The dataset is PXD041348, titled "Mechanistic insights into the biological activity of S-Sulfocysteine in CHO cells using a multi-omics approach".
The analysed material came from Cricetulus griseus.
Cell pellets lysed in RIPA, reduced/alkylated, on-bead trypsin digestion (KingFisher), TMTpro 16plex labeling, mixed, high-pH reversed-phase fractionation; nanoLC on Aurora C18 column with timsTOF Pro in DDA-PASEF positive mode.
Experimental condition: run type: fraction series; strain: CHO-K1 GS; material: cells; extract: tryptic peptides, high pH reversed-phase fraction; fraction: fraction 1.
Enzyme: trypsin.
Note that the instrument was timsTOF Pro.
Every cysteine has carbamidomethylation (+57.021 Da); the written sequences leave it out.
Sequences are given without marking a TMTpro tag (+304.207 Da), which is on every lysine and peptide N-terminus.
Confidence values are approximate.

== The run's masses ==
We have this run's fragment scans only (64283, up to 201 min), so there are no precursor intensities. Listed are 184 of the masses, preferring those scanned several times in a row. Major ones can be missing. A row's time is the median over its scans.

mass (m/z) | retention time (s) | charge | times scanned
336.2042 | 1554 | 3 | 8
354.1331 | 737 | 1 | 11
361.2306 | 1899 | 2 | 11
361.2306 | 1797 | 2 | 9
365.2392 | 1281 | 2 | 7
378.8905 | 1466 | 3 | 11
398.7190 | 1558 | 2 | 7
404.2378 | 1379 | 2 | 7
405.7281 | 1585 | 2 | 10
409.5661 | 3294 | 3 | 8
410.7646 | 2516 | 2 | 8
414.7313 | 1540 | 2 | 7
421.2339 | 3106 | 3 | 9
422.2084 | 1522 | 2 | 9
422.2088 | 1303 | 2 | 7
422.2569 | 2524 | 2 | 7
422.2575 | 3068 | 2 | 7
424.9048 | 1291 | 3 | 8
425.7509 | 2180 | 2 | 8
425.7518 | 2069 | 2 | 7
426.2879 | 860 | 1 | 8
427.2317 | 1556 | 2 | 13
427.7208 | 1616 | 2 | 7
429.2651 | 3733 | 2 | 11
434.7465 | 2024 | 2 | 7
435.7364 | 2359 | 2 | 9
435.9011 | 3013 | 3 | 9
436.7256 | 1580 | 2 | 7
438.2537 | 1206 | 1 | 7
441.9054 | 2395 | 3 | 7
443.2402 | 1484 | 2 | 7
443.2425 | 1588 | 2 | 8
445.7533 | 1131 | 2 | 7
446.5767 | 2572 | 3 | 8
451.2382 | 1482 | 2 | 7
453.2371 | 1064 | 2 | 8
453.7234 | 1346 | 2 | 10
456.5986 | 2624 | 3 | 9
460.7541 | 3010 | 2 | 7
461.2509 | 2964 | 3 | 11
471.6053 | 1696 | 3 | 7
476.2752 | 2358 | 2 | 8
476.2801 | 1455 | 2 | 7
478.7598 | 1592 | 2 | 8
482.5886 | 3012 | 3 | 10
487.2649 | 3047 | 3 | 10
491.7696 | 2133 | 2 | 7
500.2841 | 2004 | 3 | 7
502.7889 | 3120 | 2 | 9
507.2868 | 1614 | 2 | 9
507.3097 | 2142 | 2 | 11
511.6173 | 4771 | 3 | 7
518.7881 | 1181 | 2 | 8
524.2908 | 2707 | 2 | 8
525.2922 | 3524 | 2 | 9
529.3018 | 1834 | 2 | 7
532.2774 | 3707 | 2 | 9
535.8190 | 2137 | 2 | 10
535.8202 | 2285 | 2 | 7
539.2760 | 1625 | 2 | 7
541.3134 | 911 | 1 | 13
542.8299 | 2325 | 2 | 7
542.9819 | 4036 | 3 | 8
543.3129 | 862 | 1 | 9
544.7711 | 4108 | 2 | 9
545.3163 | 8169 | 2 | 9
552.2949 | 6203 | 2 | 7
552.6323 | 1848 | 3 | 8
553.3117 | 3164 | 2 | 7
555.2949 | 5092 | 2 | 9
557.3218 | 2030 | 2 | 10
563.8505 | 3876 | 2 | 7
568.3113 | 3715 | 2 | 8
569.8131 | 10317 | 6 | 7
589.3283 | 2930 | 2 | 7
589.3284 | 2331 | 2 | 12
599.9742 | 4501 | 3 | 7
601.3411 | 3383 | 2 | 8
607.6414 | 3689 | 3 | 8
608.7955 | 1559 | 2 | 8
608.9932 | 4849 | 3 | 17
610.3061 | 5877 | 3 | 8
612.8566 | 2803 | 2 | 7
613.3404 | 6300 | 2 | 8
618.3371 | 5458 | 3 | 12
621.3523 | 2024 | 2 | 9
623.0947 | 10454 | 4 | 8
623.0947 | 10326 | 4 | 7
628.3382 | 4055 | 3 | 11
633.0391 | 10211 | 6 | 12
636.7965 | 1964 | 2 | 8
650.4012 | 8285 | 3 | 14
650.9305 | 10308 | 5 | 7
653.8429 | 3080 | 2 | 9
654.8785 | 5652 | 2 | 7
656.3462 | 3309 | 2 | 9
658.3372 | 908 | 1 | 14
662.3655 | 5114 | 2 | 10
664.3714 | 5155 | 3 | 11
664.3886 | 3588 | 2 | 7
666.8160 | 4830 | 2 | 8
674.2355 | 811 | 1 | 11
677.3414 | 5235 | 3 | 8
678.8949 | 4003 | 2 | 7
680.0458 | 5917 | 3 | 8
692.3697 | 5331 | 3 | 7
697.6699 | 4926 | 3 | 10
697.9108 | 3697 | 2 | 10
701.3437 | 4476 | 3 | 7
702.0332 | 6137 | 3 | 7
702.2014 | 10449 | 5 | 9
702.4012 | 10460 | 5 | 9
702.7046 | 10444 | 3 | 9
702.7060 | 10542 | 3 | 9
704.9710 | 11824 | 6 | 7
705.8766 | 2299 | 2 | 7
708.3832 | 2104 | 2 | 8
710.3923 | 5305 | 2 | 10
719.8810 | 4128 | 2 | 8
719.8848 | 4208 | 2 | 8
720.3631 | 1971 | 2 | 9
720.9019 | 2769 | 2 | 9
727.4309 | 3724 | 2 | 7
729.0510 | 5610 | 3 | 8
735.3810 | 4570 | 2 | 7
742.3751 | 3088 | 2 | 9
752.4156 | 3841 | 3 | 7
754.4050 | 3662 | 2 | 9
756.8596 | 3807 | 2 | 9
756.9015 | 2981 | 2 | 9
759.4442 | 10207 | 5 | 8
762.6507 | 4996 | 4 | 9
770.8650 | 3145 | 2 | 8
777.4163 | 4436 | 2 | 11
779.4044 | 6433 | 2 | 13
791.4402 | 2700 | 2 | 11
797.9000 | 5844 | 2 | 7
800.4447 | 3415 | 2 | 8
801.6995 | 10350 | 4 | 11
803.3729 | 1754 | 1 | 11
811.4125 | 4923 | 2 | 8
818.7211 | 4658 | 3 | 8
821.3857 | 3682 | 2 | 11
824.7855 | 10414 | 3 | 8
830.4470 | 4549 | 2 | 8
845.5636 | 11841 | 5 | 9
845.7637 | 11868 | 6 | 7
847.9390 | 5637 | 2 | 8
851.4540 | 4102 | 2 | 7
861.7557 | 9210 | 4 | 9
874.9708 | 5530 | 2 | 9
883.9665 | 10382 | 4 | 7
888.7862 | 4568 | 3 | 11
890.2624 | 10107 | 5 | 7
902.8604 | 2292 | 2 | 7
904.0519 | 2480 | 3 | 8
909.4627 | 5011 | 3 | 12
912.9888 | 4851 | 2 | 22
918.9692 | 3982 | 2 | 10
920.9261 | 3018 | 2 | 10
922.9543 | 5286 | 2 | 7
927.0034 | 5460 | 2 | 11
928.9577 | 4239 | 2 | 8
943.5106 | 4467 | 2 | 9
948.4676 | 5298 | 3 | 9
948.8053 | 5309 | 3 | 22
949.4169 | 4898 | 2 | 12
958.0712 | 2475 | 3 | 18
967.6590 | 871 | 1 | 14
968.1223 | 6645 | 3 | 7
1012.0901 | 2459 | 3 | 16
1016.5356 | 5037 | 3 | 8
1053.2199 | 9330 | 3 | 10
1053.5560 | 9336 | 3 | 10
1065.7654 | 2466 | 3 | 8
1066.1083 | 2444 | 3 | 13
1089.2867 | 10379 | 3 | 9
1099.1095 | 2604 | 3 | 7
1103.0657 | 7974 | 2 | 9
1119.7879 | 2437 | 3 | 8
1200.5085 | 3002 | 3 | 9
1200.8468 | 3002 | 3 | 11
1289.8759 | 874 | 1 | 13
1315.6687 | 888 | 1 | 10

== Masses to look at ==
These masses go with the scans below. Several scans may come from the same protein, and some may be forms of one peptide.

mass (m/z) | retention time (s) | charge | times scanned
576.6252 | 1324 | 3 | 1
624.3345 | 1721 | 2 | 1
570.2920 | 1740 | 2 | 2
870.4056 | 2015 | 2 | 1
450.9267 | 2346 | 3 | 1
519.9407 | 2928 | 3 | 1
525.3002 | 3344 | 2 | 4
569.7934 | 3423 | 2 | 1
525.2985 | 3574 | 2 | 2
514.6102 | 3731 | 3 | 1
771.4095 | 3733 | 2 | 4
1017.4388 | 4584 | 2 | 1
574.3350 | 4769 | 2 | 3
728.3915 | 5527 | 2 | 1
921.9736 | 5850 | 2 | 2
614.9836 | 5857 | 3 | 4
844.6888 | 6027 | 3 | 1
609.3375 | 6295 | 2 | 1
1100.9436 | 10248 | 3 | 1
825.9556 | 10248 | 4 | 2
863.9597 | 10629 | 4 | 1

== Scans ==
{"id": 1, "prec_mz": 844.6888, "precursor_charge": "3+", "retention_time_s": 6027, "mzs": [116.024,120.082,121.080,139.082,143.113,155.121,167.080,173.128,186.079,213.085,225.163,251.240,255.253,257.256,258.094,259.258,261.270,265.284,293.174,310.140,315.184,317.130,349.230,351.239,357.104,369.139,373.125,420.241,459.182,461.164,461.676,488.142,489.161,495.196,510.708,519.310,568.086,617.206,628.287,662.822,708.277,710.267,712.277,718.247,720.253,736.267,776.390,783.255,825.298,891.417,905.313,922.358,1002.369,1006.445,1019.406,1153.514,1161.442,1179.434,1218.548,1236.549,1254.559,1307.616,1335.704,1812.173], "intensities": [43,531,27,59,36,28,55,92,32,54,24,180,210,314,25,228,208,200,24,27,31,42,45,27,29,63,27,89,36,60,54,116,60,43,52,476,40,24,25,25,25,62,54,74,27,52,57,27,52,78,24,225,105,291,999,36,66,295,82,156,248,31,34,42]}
Fragment matches:
mz,ion
710.267,y5
825.298,y6
922.358,y7
461.676,y7++
1019.406,y8
1179.434,y9
420.241,b1
519.310,b2
776.390,b4
891.417,b5
1006.445,b6
1153.514,b7
1254.559,b8
905.313,y7-NH3
1002.369,y8-NH3
1236.549,b8-H2O
213.085,PD internal
310.140,PPD internal
488.142,PCDD internal
120.082,F immonium
Best hit: DVPCDDFTVCPPDNTCCR
Certainty: 99%

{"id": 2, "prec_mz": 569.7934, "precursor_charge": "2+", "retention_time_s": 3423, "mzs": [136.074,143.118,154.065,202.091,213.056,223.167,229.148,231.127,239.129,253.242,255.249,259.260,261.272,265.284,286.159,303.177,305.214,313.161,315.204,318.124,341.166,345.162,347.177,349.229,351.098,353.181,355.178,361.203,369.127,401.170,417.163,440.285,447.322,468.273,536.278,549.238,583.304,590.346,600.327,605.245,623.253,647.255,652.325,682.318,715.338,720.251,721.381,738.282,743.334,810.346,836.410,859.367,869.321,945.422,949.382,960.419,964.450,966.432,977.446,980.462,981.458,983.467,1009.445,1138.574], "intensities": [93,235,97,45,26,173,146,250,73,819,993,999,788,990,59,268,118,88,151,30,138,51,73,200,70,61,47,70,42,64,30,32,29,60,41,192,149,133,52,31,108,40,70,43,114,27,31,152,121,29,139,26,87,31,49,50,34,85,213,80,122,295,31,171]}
Fragment matches:
mz,ion
303.177,y2
549.238,y4
590.346,b3
721.381,b4
836.410,b5
964.450,b6
401.170,y3-NH3
647.255,y5-NH3
447.322,a2
1138.574,prec
305.214,tag ion
Best hit: GIDMDQR
Certainty: 90%
Likely also present: YDCPMDNSSCR, charge 3, m/z 570.24; its peaks: b2 583.304, y5 623.253, y6 738.282, b3 743.334, y7 869.321

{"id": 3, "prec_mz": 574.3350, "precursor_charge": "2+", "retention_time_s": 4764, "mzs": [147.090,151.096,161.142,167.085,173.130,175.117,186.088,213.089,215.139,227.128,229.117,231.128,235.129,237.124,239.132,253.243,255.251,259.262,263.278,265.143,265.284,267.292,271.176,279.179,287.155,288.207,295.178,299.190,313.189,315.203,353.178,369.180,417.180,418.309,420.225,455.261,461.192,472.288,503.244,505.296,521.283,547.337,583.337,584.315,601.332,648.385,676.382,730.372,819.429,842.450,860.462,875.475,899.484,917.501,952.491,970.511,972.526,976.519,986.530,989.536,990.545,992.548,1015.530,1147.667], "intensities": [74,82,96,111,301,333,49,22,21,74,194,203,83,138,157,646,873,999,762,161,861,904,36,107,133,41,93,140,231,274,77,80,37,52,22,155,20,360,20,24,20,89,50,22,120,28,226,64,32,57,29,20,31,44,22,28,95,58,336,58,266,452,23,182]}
Fragment matches:
mz,ion
175.117,y1
288.207,y2
472.288,y4
601.332,y5
730.372,y6
547.337,b2
676.382,b3
860.462,b5
271.176,y2-NH3
455.261,y4-NH3
584.315,y5-NH3
842.450,b5-H2O
648.385,a3
1147.667,prec
Best hit: LEEPSLR
Certainty: 90%

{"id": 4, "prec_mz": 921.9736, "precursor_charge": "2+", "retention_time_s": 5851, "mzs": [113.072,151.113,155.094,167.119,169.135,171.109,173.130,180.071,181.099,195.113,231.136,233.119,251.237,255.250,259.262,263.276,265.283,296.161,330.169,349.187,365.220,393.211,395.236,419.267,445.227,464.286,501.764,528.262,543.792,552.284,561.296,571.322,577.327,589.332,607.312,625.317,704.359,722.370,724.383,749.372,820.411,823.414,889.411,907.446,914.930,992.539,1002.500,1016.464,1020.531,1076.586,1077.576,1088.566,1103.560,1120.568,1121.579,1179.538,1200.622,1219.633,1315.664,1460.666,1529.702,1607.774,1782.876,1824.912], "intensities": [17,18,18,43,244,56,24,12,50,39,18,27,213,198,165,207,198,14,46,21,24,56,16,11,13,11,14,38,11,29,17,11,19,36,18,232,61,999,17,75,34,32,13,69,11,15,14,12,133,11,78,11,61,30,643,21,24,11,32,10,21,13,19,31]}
Fragment matches:
mz,ion
330.169,y3
528.262,y5
625.317,y6
722.370,y7
823.414,y8
577.327,b3
749.372,b5
820.411,b6
907.446,b7
1020.531,b8
1121.579,b9
1315.664,b11
607.312,y6-H2O
704.359,y7-H2O
1002.500,b8-H2O
1103.560,b9-H2O
1200.622,b10-H2O
167.119,PP-CO internal
195.113,PP internal
296.161,TPP internal
393.211,TPPP internal
589.332,PPPTPV internal
Best hit: SGQGDASLTPPPTPVD
Certainty: 99%

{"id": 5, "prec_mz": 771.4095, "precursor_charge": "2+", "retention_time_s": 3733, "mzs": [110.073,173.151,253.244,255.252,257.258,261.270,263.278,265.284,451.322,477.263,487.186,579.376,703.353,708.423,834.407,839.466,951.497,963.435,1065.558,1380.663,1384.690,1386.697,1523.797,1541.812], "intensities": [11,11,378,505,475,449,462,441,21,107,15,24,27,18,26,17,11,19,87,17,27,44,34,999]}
Fragment matches:
mz,ion
451.322,y1
579.376,y2
708.423,y3
839.466,y4
1065.558,y6
477.263,b2
703.353,b4
834.407,b5
963.435,b6
1541.812,prec
Best hit: GDPEMEQK
Certainty: 90%

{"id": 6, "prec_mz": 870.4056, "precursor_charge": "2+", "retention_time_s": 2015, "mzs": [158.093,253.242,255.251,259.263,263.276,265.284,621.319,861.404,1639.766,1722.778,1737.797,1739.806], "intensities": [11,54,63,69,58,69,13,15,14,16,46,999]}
Fragment matches:
mz,ion
621.319,b3
158.093,y1-NH3
861.404,prec-H2O++
1739.806,prec
Best hit: SNDSGIQQGSDDGR
Certainty: 60%
Competing matches: anything else (40%)

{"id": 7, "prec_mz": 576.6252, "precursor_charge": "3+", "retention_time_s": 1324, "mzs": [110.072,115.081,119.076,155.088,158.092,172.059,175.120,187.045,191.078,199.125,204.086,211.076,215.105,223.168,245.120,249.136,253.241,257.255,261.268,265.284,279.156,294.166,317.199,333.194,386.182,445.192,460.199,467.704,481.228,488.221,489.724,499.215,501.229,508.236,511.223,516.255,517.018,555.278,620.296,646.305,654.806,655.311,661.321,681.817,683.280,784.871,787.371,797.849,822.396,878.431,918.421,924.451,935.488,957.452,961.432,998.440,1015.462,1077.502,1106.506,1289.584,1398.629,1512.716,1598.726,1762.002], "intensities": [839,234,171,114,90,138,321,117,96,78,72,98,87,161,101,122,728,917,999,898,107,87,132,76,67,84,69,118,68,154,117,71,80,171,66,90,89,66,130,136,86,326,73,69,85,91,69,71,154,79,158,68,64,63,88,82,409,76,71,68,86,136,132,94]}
Fragment matches:
mz,ion
175.120,y1
333.194,y3
661.321,y6
918.421,y8
1015.462,y9
508.236,y9++
654.806,y11++
279.156,b2++
158.092,y1-NH3
245.120,y2-NH3
998.440,y9-NH3
646.305,y11-NH3++
683.280,PPCAQE internal
110.072,H immonium
Best hit: DHRPPCAQEASR
Certainty: 99%

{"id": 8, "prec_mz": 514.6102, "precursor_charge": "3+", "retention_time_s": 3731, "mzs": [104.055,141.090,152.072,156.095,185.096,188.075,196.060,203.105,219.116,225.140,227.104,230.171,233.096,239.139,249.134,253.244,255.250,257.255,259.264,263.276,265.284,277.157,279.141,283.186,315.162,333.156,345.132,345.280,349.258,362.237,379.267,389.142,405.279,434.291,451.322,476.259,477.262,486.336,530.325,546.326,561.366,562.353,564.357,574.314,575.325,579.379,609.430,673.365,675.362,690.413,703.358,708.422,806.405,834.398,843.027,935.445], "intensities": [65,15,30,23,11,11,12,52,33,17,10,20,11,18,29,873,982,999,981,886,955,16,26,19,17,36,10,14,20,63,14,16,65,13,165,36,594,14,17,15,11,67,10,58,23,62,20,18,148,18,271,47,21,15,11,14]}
Same neutral mass as scan 5, in a different charge state and at about the same time. The peaks in common include that scan's b2, b4, b5, y1, y2 and y3.
Fragment matches:
mz,ion
451.322,y1
579.379,y2
708.422,y3
362.237,b1
477.262,b2
574.314,b3
703.358,b4
834.398,b5
434.291,y1-NH3
561.366,y2-H2O
562.353,y2-NH3
690.413,y3-H2O
546.326,a3
675.362,a4
806.405,a5
104.055,M immonium
Best hit: GDPEMEQK
Certainty: 99%

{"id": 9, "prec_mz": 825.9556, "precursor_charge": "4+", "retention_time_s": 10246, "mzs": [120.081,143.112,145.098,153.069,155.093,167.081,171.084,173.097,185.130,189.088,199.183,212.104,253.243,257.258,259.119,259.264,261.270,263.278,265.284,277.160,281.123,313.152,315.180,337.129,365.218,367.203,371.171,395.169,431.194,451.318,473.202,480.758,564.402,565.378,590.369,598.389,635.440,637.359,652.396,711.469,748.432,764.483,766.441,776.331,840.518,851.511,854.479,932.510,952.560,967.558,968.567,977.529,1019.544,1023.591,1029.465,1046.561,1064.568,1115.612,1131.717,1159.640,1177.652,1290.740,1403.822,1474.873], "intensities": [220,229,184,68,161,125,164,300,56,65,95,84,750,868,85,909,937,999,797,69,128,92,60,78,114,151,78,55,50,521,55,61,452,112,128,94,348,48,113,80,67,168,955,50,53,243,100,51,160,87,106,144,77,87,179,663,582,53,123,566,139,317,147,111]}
Fragment matches:
mz,ion
451.318,y1
564.402,y2
635.440,y3
764.483,y4
851.511,y5
952.560,y6
1023.591,y7
652.396,b3
766.441,b4
977.529,b6
1064.568,b7
1177.652,b8
1290.740,b9
1403.822,b10
1474.873,b11
748.432,b4-H2O
1046.561,b7-H2O
1159.640,b8-H2O
185.130,LA internal
189.088,TS internal
212.104,NP internal
120.081,F immonium
Best hit: FISNPNSIILAVTAANTDMATSEALK
Certainty: 99%

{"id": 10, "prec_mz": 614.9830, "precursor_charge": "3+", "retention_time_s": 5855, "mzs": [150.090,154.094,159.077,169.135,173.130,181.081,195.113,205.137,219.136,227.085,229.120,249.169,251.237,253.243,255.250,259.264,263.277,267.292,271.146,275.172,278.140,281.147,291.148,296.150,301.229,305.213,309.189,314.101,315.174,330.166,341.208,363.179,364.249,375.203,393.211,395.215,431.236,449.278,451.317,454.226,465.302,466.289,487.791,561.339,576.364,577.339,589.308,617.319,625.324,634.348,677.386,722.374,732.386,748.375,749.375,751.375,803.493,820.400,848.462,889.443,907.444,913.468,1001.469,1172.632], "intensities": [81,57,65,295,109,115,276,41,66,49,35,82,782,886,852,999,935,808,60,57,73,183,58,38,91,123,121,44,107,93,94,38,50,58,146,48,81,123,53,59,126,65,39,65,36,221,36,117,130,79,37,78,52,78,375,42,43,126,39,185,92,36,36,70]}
The same neutral mass as scan 4, in a different charge state and at about the same time. The peaks in common include that scan's b5, b7, y3, y6 and y7.
Fragment matches:
mz,ion
330.166,y3
625.324,y6
722.374,y7
634.348,b4
749.375,b5
907.444,b7
617.319,b4-NH3
364.249,a1
305.213,tag ion
Best hit: SGQGDASLTPPPTPVD
Certainty: 90%

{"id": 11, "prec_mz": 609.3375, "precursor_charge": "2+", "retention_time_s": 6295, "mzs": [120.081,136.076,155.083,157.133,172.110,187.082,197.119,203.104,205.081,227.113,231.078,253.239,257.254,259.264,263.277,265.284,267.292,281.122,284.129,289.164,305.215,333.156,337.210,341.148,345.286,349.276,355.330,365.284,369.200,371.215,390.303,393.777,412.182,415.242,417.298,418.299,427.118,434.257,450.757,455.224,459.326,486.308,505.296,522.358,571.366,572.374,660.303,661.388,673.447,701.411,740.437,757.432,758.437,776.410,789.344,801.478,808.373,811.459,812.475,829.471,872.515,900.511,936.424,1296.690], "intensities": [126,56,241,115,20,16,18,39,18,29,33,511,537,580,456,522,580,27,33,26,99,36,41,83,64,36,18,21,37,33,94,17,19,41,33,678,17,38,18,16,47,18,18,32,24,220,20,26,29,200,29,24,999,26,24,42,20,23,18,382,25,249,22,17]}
Fragment matches:
mz,ion
205.081,y2
418.299,b1
572.374,b3
701.411,b4
758.437,b5
829.471,b6
900.511,b7
740.437,b5-H2O
811.459,b6-H2O
390.303,a1
801.478,a6
872.515,a7
341.148,PGEG internal
412.182,PGEGA internal
305.215,tag ion
Best hit: LPGEGAALAD
Certainty: 99%

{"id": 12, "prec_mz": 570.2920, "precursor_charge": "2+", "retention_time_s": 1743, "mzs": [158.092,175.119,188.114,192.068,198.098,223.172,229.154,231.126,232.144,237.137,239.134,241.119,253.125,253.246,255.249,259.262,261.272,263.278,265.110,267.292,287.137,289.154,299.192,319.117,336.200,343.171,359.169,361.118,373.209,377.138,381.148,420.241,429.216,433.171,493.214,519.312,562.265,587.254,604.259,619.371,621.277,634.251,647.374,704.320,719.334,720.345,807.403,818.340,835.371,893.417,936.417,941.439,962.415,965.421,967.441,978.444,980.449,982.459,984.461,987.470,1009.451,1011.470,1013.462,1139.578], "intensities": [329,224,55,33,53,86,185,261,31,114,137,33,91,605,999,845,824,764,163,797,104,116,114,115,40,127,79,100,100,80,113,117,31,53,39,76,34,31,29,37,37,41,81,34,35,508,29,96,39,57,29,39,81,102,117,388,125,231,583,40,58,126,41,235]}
Fragment matches:
mz,ion
175.119,y1
232.144,y2
493.214,y4
621.277,y5
720.345,y6
420.241,b1
519.312,b2
647.374,b3
807.403,b4
158.092,y1-NH3
604.259,y5-NH3
619.371,a3
1139.578,prec
Best hit: DVQCTGR
Certainty: 90%

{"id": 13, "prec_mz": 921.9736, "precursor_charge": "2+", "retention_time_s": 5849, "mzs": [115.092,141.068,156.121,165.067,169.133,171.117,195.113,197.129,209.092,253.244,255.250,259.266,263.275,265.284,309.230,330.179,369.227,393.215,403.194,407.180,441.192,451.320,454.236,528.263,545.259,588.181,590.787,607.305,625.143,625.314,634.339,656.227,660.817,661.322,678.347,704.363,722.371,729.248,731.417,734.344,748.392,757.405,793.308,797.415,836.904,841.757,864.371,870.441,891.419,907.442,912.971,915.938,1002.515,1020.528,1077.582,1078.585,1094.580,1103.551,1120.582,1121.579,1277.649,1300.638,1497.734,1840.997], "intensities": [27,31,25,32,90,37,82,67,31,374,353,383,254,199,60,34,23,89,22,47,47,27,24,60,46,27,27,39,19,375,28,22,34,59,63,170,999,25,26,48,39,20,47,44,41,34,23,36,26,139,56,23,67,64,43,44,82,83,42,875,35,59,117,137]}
The same precursor as scan 4 and at about the same time. Shared peaks include that scan's b7, b8, b9, y5, y6 and y7.
Fragment matches:
mz,ion
528.263,y5
625.314,y6
722.371,y7
1094.580,y11
634.339,b4
907.442,b7
1020.528,b8
1121.579,b9
607.305,y6-H2O
704.363,y7-H2O
1002.515,b8-H2O
1103.551,b9-H2O
912.971,prec-H2O++
169.133,PV-CO internal
195.113,PP internal
197.129,PV internal
393.215,TPPP internal
Best hit: SGQGDASLTPPPTPVD
Certainty: 90%

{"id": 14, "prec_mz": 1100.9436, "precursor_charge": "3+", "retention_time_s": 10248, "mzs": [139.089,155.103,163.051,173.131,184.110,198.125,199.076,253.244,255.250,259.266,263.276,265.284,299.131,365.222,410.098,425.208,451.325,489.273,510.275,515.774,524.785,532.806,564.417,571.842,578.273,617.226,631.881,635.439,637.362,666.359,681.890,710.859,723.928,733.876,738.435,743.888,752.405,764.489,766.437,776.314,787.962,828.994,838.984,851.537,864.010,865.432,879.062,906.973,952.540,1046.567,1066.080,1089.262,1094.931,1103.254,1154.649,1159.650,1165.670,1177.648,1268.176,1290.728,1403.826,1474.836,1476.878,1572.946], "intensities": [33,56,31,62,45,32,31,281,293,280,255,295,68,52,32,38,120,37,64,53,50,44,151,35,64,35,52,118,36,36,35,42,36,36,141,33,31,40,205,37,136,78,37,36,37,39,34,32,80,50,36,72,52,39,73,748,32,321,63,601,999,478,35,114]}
Same neutral mass as scan 9, in a different charge state and at about the same time. The peaks in common include scan 9's b4, b8, b9, b10, y1, y3 and y4.
Fragment matches:
mz,ion
451.325,y1
635.439,y3
764.489,y4
1154.649,y8
1268.176,y22++
766.437,b4
1177.648,b8
1290.728,b9
1403.826,b10
1474.836,b11
733.876,y11-H2O++
1046.567,b7-H2O
1159.650,b8-H2O
1094.931,prec-H2O+++
299.131,SNP internal
Best hit: FISNPNSIILAVTAANTDMATSEALK
Certainty: 90%

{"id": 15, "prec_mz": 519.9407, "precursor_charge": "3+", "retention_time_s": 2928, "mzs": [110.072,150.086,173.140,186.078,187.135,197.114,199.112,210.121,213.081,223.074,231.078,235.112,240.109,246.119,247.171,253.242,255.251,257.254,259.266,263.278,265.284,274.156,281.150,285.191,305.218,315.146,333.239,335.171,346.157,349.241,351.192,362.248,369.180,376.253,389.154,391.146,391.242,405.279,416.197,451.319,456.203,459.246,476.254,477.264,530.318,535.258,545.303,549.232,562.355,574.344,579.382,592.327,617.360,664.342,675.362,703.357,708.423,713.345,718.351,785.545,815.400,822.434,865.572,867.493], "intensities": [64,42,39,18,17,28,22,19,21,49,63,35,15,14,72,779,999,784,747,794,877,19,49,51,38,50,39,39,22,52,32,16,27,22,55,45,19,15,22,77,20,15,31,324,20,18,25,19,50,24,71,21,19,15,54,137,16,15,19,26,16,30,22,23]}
Against scan 8, the neutral mass is about 15.99 Da heavier. The peaks in common include scan 8's b2, b4, y1, y2 and y3.
Fragment matches:
mz,ion
451.319,y1
579.382,y2
708.423,y3
477.264,b2
703.357,b4
562.355,y2-NH3
459.246,b2-H2O
675.362,a4
305.218,tag ion
Best hit: GDPEM(ox)EQK
Certainty: 90%

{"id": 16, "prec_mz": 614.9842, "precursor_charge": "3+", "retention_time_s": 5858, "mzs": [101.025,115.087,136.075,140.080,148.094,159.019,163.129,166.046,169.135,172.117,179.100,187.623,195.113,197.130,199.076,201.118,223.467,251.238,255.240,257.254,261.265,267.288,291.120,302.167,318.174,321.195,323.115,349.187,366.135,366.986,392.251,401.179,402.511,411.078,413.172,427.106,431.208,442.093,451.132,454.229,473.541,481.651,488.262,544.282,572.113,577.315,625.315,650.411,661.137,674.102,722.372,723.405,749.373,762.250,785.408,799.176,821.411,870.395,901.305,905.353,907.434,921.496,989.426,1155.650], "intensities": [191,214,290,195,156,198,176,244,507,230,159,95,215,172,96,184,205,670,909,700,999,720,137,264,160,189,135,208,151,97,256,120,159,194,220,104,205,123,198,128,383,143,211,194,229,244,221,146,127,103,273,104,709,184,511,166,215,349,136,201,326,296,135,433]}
The same neutral mass as scan 4, in a different charge state and at about the same time. Shared peaks include scan 4's b3, b5, b7, y6 and y7.
Fragment matches:
mz,ion
431.208,y4
625.315,y6
722.372,y7
392.251,b1
577.315,b3
749.373,b5
907.434,b7
Best hit: SGQGDASLTPPPTPVD
Certainty: 70%
Competing matches: anything else (30%)

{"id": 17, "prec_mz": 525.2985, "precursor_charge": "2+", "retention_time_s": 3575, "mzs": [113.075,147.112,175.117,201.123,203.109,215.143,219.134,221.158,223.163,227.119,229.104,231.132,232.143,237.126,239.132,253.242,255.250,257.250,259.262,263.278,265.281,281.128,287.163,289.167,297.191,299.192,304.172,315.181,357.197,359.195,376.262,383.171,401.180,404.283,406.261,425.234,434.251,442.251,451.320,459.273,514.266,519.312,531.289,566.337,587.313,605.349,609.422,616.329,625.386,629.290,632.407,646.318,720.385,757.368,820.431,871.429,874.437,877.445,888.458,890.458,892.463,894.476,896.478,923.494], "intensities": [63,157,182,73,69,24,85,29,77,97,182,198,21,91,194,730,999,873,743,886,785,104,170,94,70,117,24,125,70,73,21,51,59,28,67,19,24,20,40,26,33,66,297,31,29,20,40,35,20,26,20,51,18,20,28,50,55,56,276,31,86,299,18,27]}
Fragment matches: none
Best hit: none found

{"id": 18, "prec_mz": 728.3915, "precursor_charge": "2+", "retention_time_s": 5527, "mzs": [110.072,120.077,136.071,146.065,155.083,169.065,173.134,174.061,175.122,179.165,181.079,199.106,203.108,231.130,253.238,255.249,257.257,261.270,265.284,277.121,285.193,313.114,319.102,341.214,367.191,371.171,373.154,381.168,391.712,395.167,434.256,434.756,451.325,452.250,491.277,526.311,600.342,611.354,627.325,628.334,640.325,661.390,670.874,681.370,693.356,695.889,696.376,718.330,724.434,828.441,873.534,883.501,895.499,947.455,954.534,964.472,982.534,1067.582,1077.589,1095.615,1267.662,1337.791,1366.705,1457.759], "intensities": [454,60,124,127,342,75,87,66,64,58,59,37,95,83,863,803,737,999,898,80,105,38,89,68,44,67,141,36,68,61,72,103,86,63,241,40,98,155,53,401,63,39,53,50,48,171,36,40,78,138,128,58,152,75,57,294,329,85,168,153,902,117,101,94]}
Fragment matches:
mz,ion
828.441,y9
491.277,b2
628.334,b3
895.499,b6
982.534,b7
1095.615,b8
1267.662,b10
1366.705,b11
1077.589,b8-H2O
600.342,a3
954.534,a7
110.072,H immonium
Best hit: GEHPGLSIGDVA
Certainty: 50%
Competing matches: GEHPGLSLGDVA (50%)
Leucine and isoleucine cannot be told apart here.

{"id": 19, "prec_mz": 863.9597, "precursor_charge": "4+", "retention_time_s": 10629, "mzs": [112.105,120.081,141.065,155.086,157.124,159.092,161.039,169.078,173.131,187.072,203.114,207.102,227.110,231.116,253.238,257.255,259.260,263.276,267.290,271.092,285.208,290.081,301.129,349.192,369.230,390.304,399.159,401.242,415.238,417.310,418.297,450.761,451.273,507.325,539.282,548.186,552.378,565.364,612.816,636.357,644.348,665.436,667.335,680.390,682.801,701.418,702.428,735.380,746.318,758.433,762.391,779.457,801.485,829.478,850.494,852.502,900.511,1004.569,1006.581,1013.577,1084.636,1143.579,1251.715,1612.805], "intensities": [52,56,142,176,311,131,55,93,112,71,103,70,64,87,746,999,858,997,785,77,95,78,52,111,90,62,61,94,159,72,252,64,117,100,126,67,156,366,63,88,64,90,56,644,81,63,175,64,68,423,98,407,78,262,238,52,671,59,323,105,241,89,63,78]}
Compared with scan 11, this peptide measures about 2235.15 Da heavier. The peaks in common include that scan's b1, b4, b5, b6 and b7.
Fragment matches:
mz,ion
565.364,y3
680.390,y4
779.457,y5
850.494,y6
1006.581,y8
418.297,b1
701.418,b4
758.433,b5
829.478,b6
900.511,b7
1013.577,b8
1084.636,b9
1612.805,b14-H2O
390.304,a1
Best hit: LPGEGAALADACEAMVTVMAALGVAVDGGK
Certainty: 90%

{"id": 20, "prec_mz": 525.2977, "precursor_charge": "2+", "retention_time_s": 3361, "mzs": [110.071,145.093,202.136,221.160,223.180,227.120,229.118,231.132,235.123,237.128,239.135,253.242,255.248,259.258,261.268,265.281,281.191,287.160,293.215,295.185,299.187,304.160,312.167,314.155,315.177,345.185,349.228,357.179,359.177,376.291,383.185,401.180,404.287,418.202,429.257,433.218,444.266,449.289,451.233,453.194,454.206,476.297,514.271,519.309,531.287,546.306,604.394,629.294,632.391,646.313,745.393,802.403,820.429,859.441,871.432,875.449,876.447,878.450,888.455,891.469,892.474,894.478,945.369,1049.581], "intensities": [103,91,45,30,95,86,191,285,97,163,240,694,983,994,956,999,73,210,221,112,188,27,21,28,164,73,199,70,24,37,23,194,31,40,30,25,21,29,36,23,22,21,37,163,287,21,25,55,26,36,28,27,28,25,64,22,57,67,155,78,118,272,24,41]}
Fragment matches:
mz,ion
418.202,y4
531.287,y5
646.313,y6
519.309,b2
632.391,b3
401.180,y4-NH3
629.294,y6-NH3
376.291,a1
604.394,a3
1049.581,prec
Best hit: VDLGADR
Certainty: 40%
Competing matches: anything else (60%)

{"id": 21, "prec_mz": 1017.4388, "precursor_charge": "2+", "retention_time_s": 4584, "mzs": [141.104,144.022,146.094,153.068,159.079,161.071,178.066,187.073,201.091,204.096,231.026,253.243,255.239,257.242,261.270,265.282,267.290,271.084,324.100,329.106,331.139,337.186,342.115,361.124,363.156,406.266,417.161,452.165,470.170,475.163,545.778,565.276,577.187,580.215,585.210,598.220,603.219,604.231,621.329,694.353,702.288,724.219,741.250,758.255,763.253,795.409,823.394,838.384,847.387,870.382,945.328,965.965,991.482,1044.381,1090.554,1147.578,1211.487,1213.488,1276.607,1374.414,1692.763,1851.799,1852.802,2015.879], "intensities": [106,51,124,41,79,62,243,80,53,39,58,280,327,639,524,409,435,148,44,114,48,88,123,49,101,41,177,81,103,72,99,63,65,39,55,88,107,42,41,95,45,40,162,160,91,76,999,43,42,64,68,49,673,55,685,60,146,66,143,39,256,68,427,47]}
Fragment matches:
mz,ion
342.115,y2
470.170,y3
598.220,y4
758.255,y5
1211.487,y10
406.266,b1
694.353,b3
823.394,b4
991.482,b6
1090.554,b7
1147.578,b8
1276.607,b9
1692.763,b12
1852.802,b13
324.100,y2-H2O
580.215,y4-H2O
187.073,GE internal
475.163,GECQ internal
577.187,CQQC internal
Best hit: TCQEPAVGECQQCY
Certainty: 99%

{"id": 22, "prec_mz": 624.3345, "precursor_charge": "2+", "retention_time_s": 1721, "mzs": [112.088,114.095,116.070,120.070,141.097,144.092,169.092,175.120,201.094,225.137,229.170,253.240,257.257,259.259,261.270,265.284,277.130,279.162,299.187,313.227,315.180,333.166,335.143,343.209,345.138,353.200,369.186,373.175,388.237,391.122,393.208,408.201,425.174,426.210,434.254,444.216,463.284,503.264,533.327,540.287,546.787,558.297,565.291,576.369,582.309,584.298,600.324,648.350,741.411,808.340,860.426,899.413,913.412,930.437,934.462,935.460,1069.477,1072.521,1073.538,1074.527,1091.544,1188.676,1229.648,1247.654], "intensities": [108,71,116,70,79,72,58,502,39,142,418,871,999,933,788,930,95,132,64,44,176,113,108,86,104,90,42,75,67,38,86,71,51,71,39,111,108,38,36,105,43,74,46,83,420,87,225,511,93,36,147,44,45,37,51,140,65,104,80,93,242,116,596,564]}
Fragment matches:
mz,ion
175.120,y1
388.237,y3
503.264,y4
600.324,y5
434.254,b1
533.327,b2
648.350,b3
860.426,b5
1073.538,b7
582.309,y5-H2O
1247.654,prec
Best hit: EVDPDGRR
Certainty: 98%

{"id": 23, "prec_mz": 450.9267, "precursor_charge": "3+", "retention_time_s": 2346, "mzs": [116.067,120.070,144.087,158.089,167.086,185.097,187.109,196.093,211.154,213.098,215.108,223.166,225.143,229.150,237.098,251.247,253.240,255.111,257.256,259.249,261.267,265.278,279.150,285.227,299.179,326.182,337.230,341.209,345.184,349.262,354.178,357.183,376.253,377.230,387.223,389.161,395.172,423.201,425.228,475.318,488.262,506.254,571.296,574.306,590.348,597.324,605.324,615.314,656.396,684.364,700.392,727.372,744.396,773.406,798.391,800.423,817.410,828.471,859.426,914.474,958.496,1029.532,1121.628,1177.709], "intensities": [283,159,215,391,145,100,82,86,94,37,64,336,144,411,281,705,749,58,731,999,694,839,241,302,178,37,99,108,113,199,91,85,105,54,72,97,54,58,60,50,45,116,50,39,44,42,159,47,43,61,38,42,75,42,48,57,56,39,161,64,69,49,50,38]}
Fragment matches:
mz,ion
506.254,y4
605.324,y5
488.262,y8++
376.253,b1
475.318,b2
590.348,b3
744.396,y6-NH3
859.426,y7-NH3
958.496,y8-NH3
Best hit: AVDRVETTR
Certainty: 90%

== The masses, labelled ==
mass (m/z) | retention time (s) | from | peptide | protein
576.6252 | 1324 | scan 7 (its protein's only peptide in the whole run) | DHRPPCAQEASR | Large ribosomal subunit protein uL15 (A0A061I0Q8) (rests on one peptide)
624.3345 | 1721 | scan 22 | EVDPDGRR | Dnm1l
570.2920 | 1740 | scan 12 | DVQCTGR | Pfas
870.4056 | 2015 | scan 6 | SNDSGIQQGSDDGR (uncertain) | Arf-GAP with coiled-coil, ANK repeat and PH domain-containing protein (G3GSJ5), if the peptide is right
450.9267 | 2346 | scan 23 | AVDRVETTR | Pfas
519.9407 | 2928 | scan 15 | GDPEM(ox)EQK | Pfas
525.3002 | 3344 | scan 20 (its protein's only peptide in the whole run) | VDLGADR (only a guess) | Peptidyl-prolyl cis-trans isomerase (A0A8C2MVZ0), if the peptide is right (rests on one peptide)
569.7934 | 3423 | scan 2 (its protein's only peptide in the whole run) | GIDMDQR | Polynucleotide 5'-hydroxyl-kinase NOL9 (A0A8C2QN95) (rests on one peptide)
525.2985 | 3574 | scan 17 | unassigned | -
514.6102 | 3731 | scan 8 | GDPEMEQK | Pfas
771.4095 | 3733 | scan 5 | GDPEMEQK | Pfas
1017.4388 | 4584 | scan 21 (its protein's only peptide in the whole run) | TCQEPAVGECQQCY | Tmem129 (rests on one peptide)
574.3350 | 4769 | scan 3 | LEEPSLR | Dnm1l
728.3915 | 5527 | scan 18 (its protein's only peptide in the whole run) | GEHPGLSIGDVA (I or L uncertain) | HMGB1 (rests on one peptide)
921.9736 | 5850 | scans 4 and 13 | SGQGDASLTPPPTPVD | Pfas
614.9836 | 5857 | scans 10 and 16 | SGQGDASLTPPPTPVD | Pfas
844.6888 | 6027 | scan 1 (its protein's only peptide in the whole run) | DVPCDDFTVCPPDNTCCR | Grn (rests on one peptide)
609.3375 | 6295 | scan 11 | LPGEGAALAD | Pfas
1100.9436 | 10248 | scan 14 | FISNPNSIILAVTAANTDMATSEALK | Dnm1l
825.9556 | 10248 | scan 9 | FISNPNSIILAVTAANTDMATSEALK | Dnm1l
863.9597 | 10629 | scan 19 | LPGEGAALADACEAMVTVMAALGVAVDGGK | Pfas

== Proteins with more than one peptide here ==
- Scans 3, 9, 14 and 22: 3 peptides of Dynamin-1-like protein (Dnm1l, A0A8C2QMP3). These scans cover residues 186-211, 215-222 and 437-443 of its 749 residues.
- Scans 4, 5, 8, 10, 11, 12, 13, 15, 19 and 23: 6 peptides of Phosphoribosylformylglycinamidine synthase (Pfas, A0A8C2QDY9). These scans cover residues 115-123, 333-339, 487-494, 611-626 and 774-803 of its 1338 residues. Scan 16 may belong here too.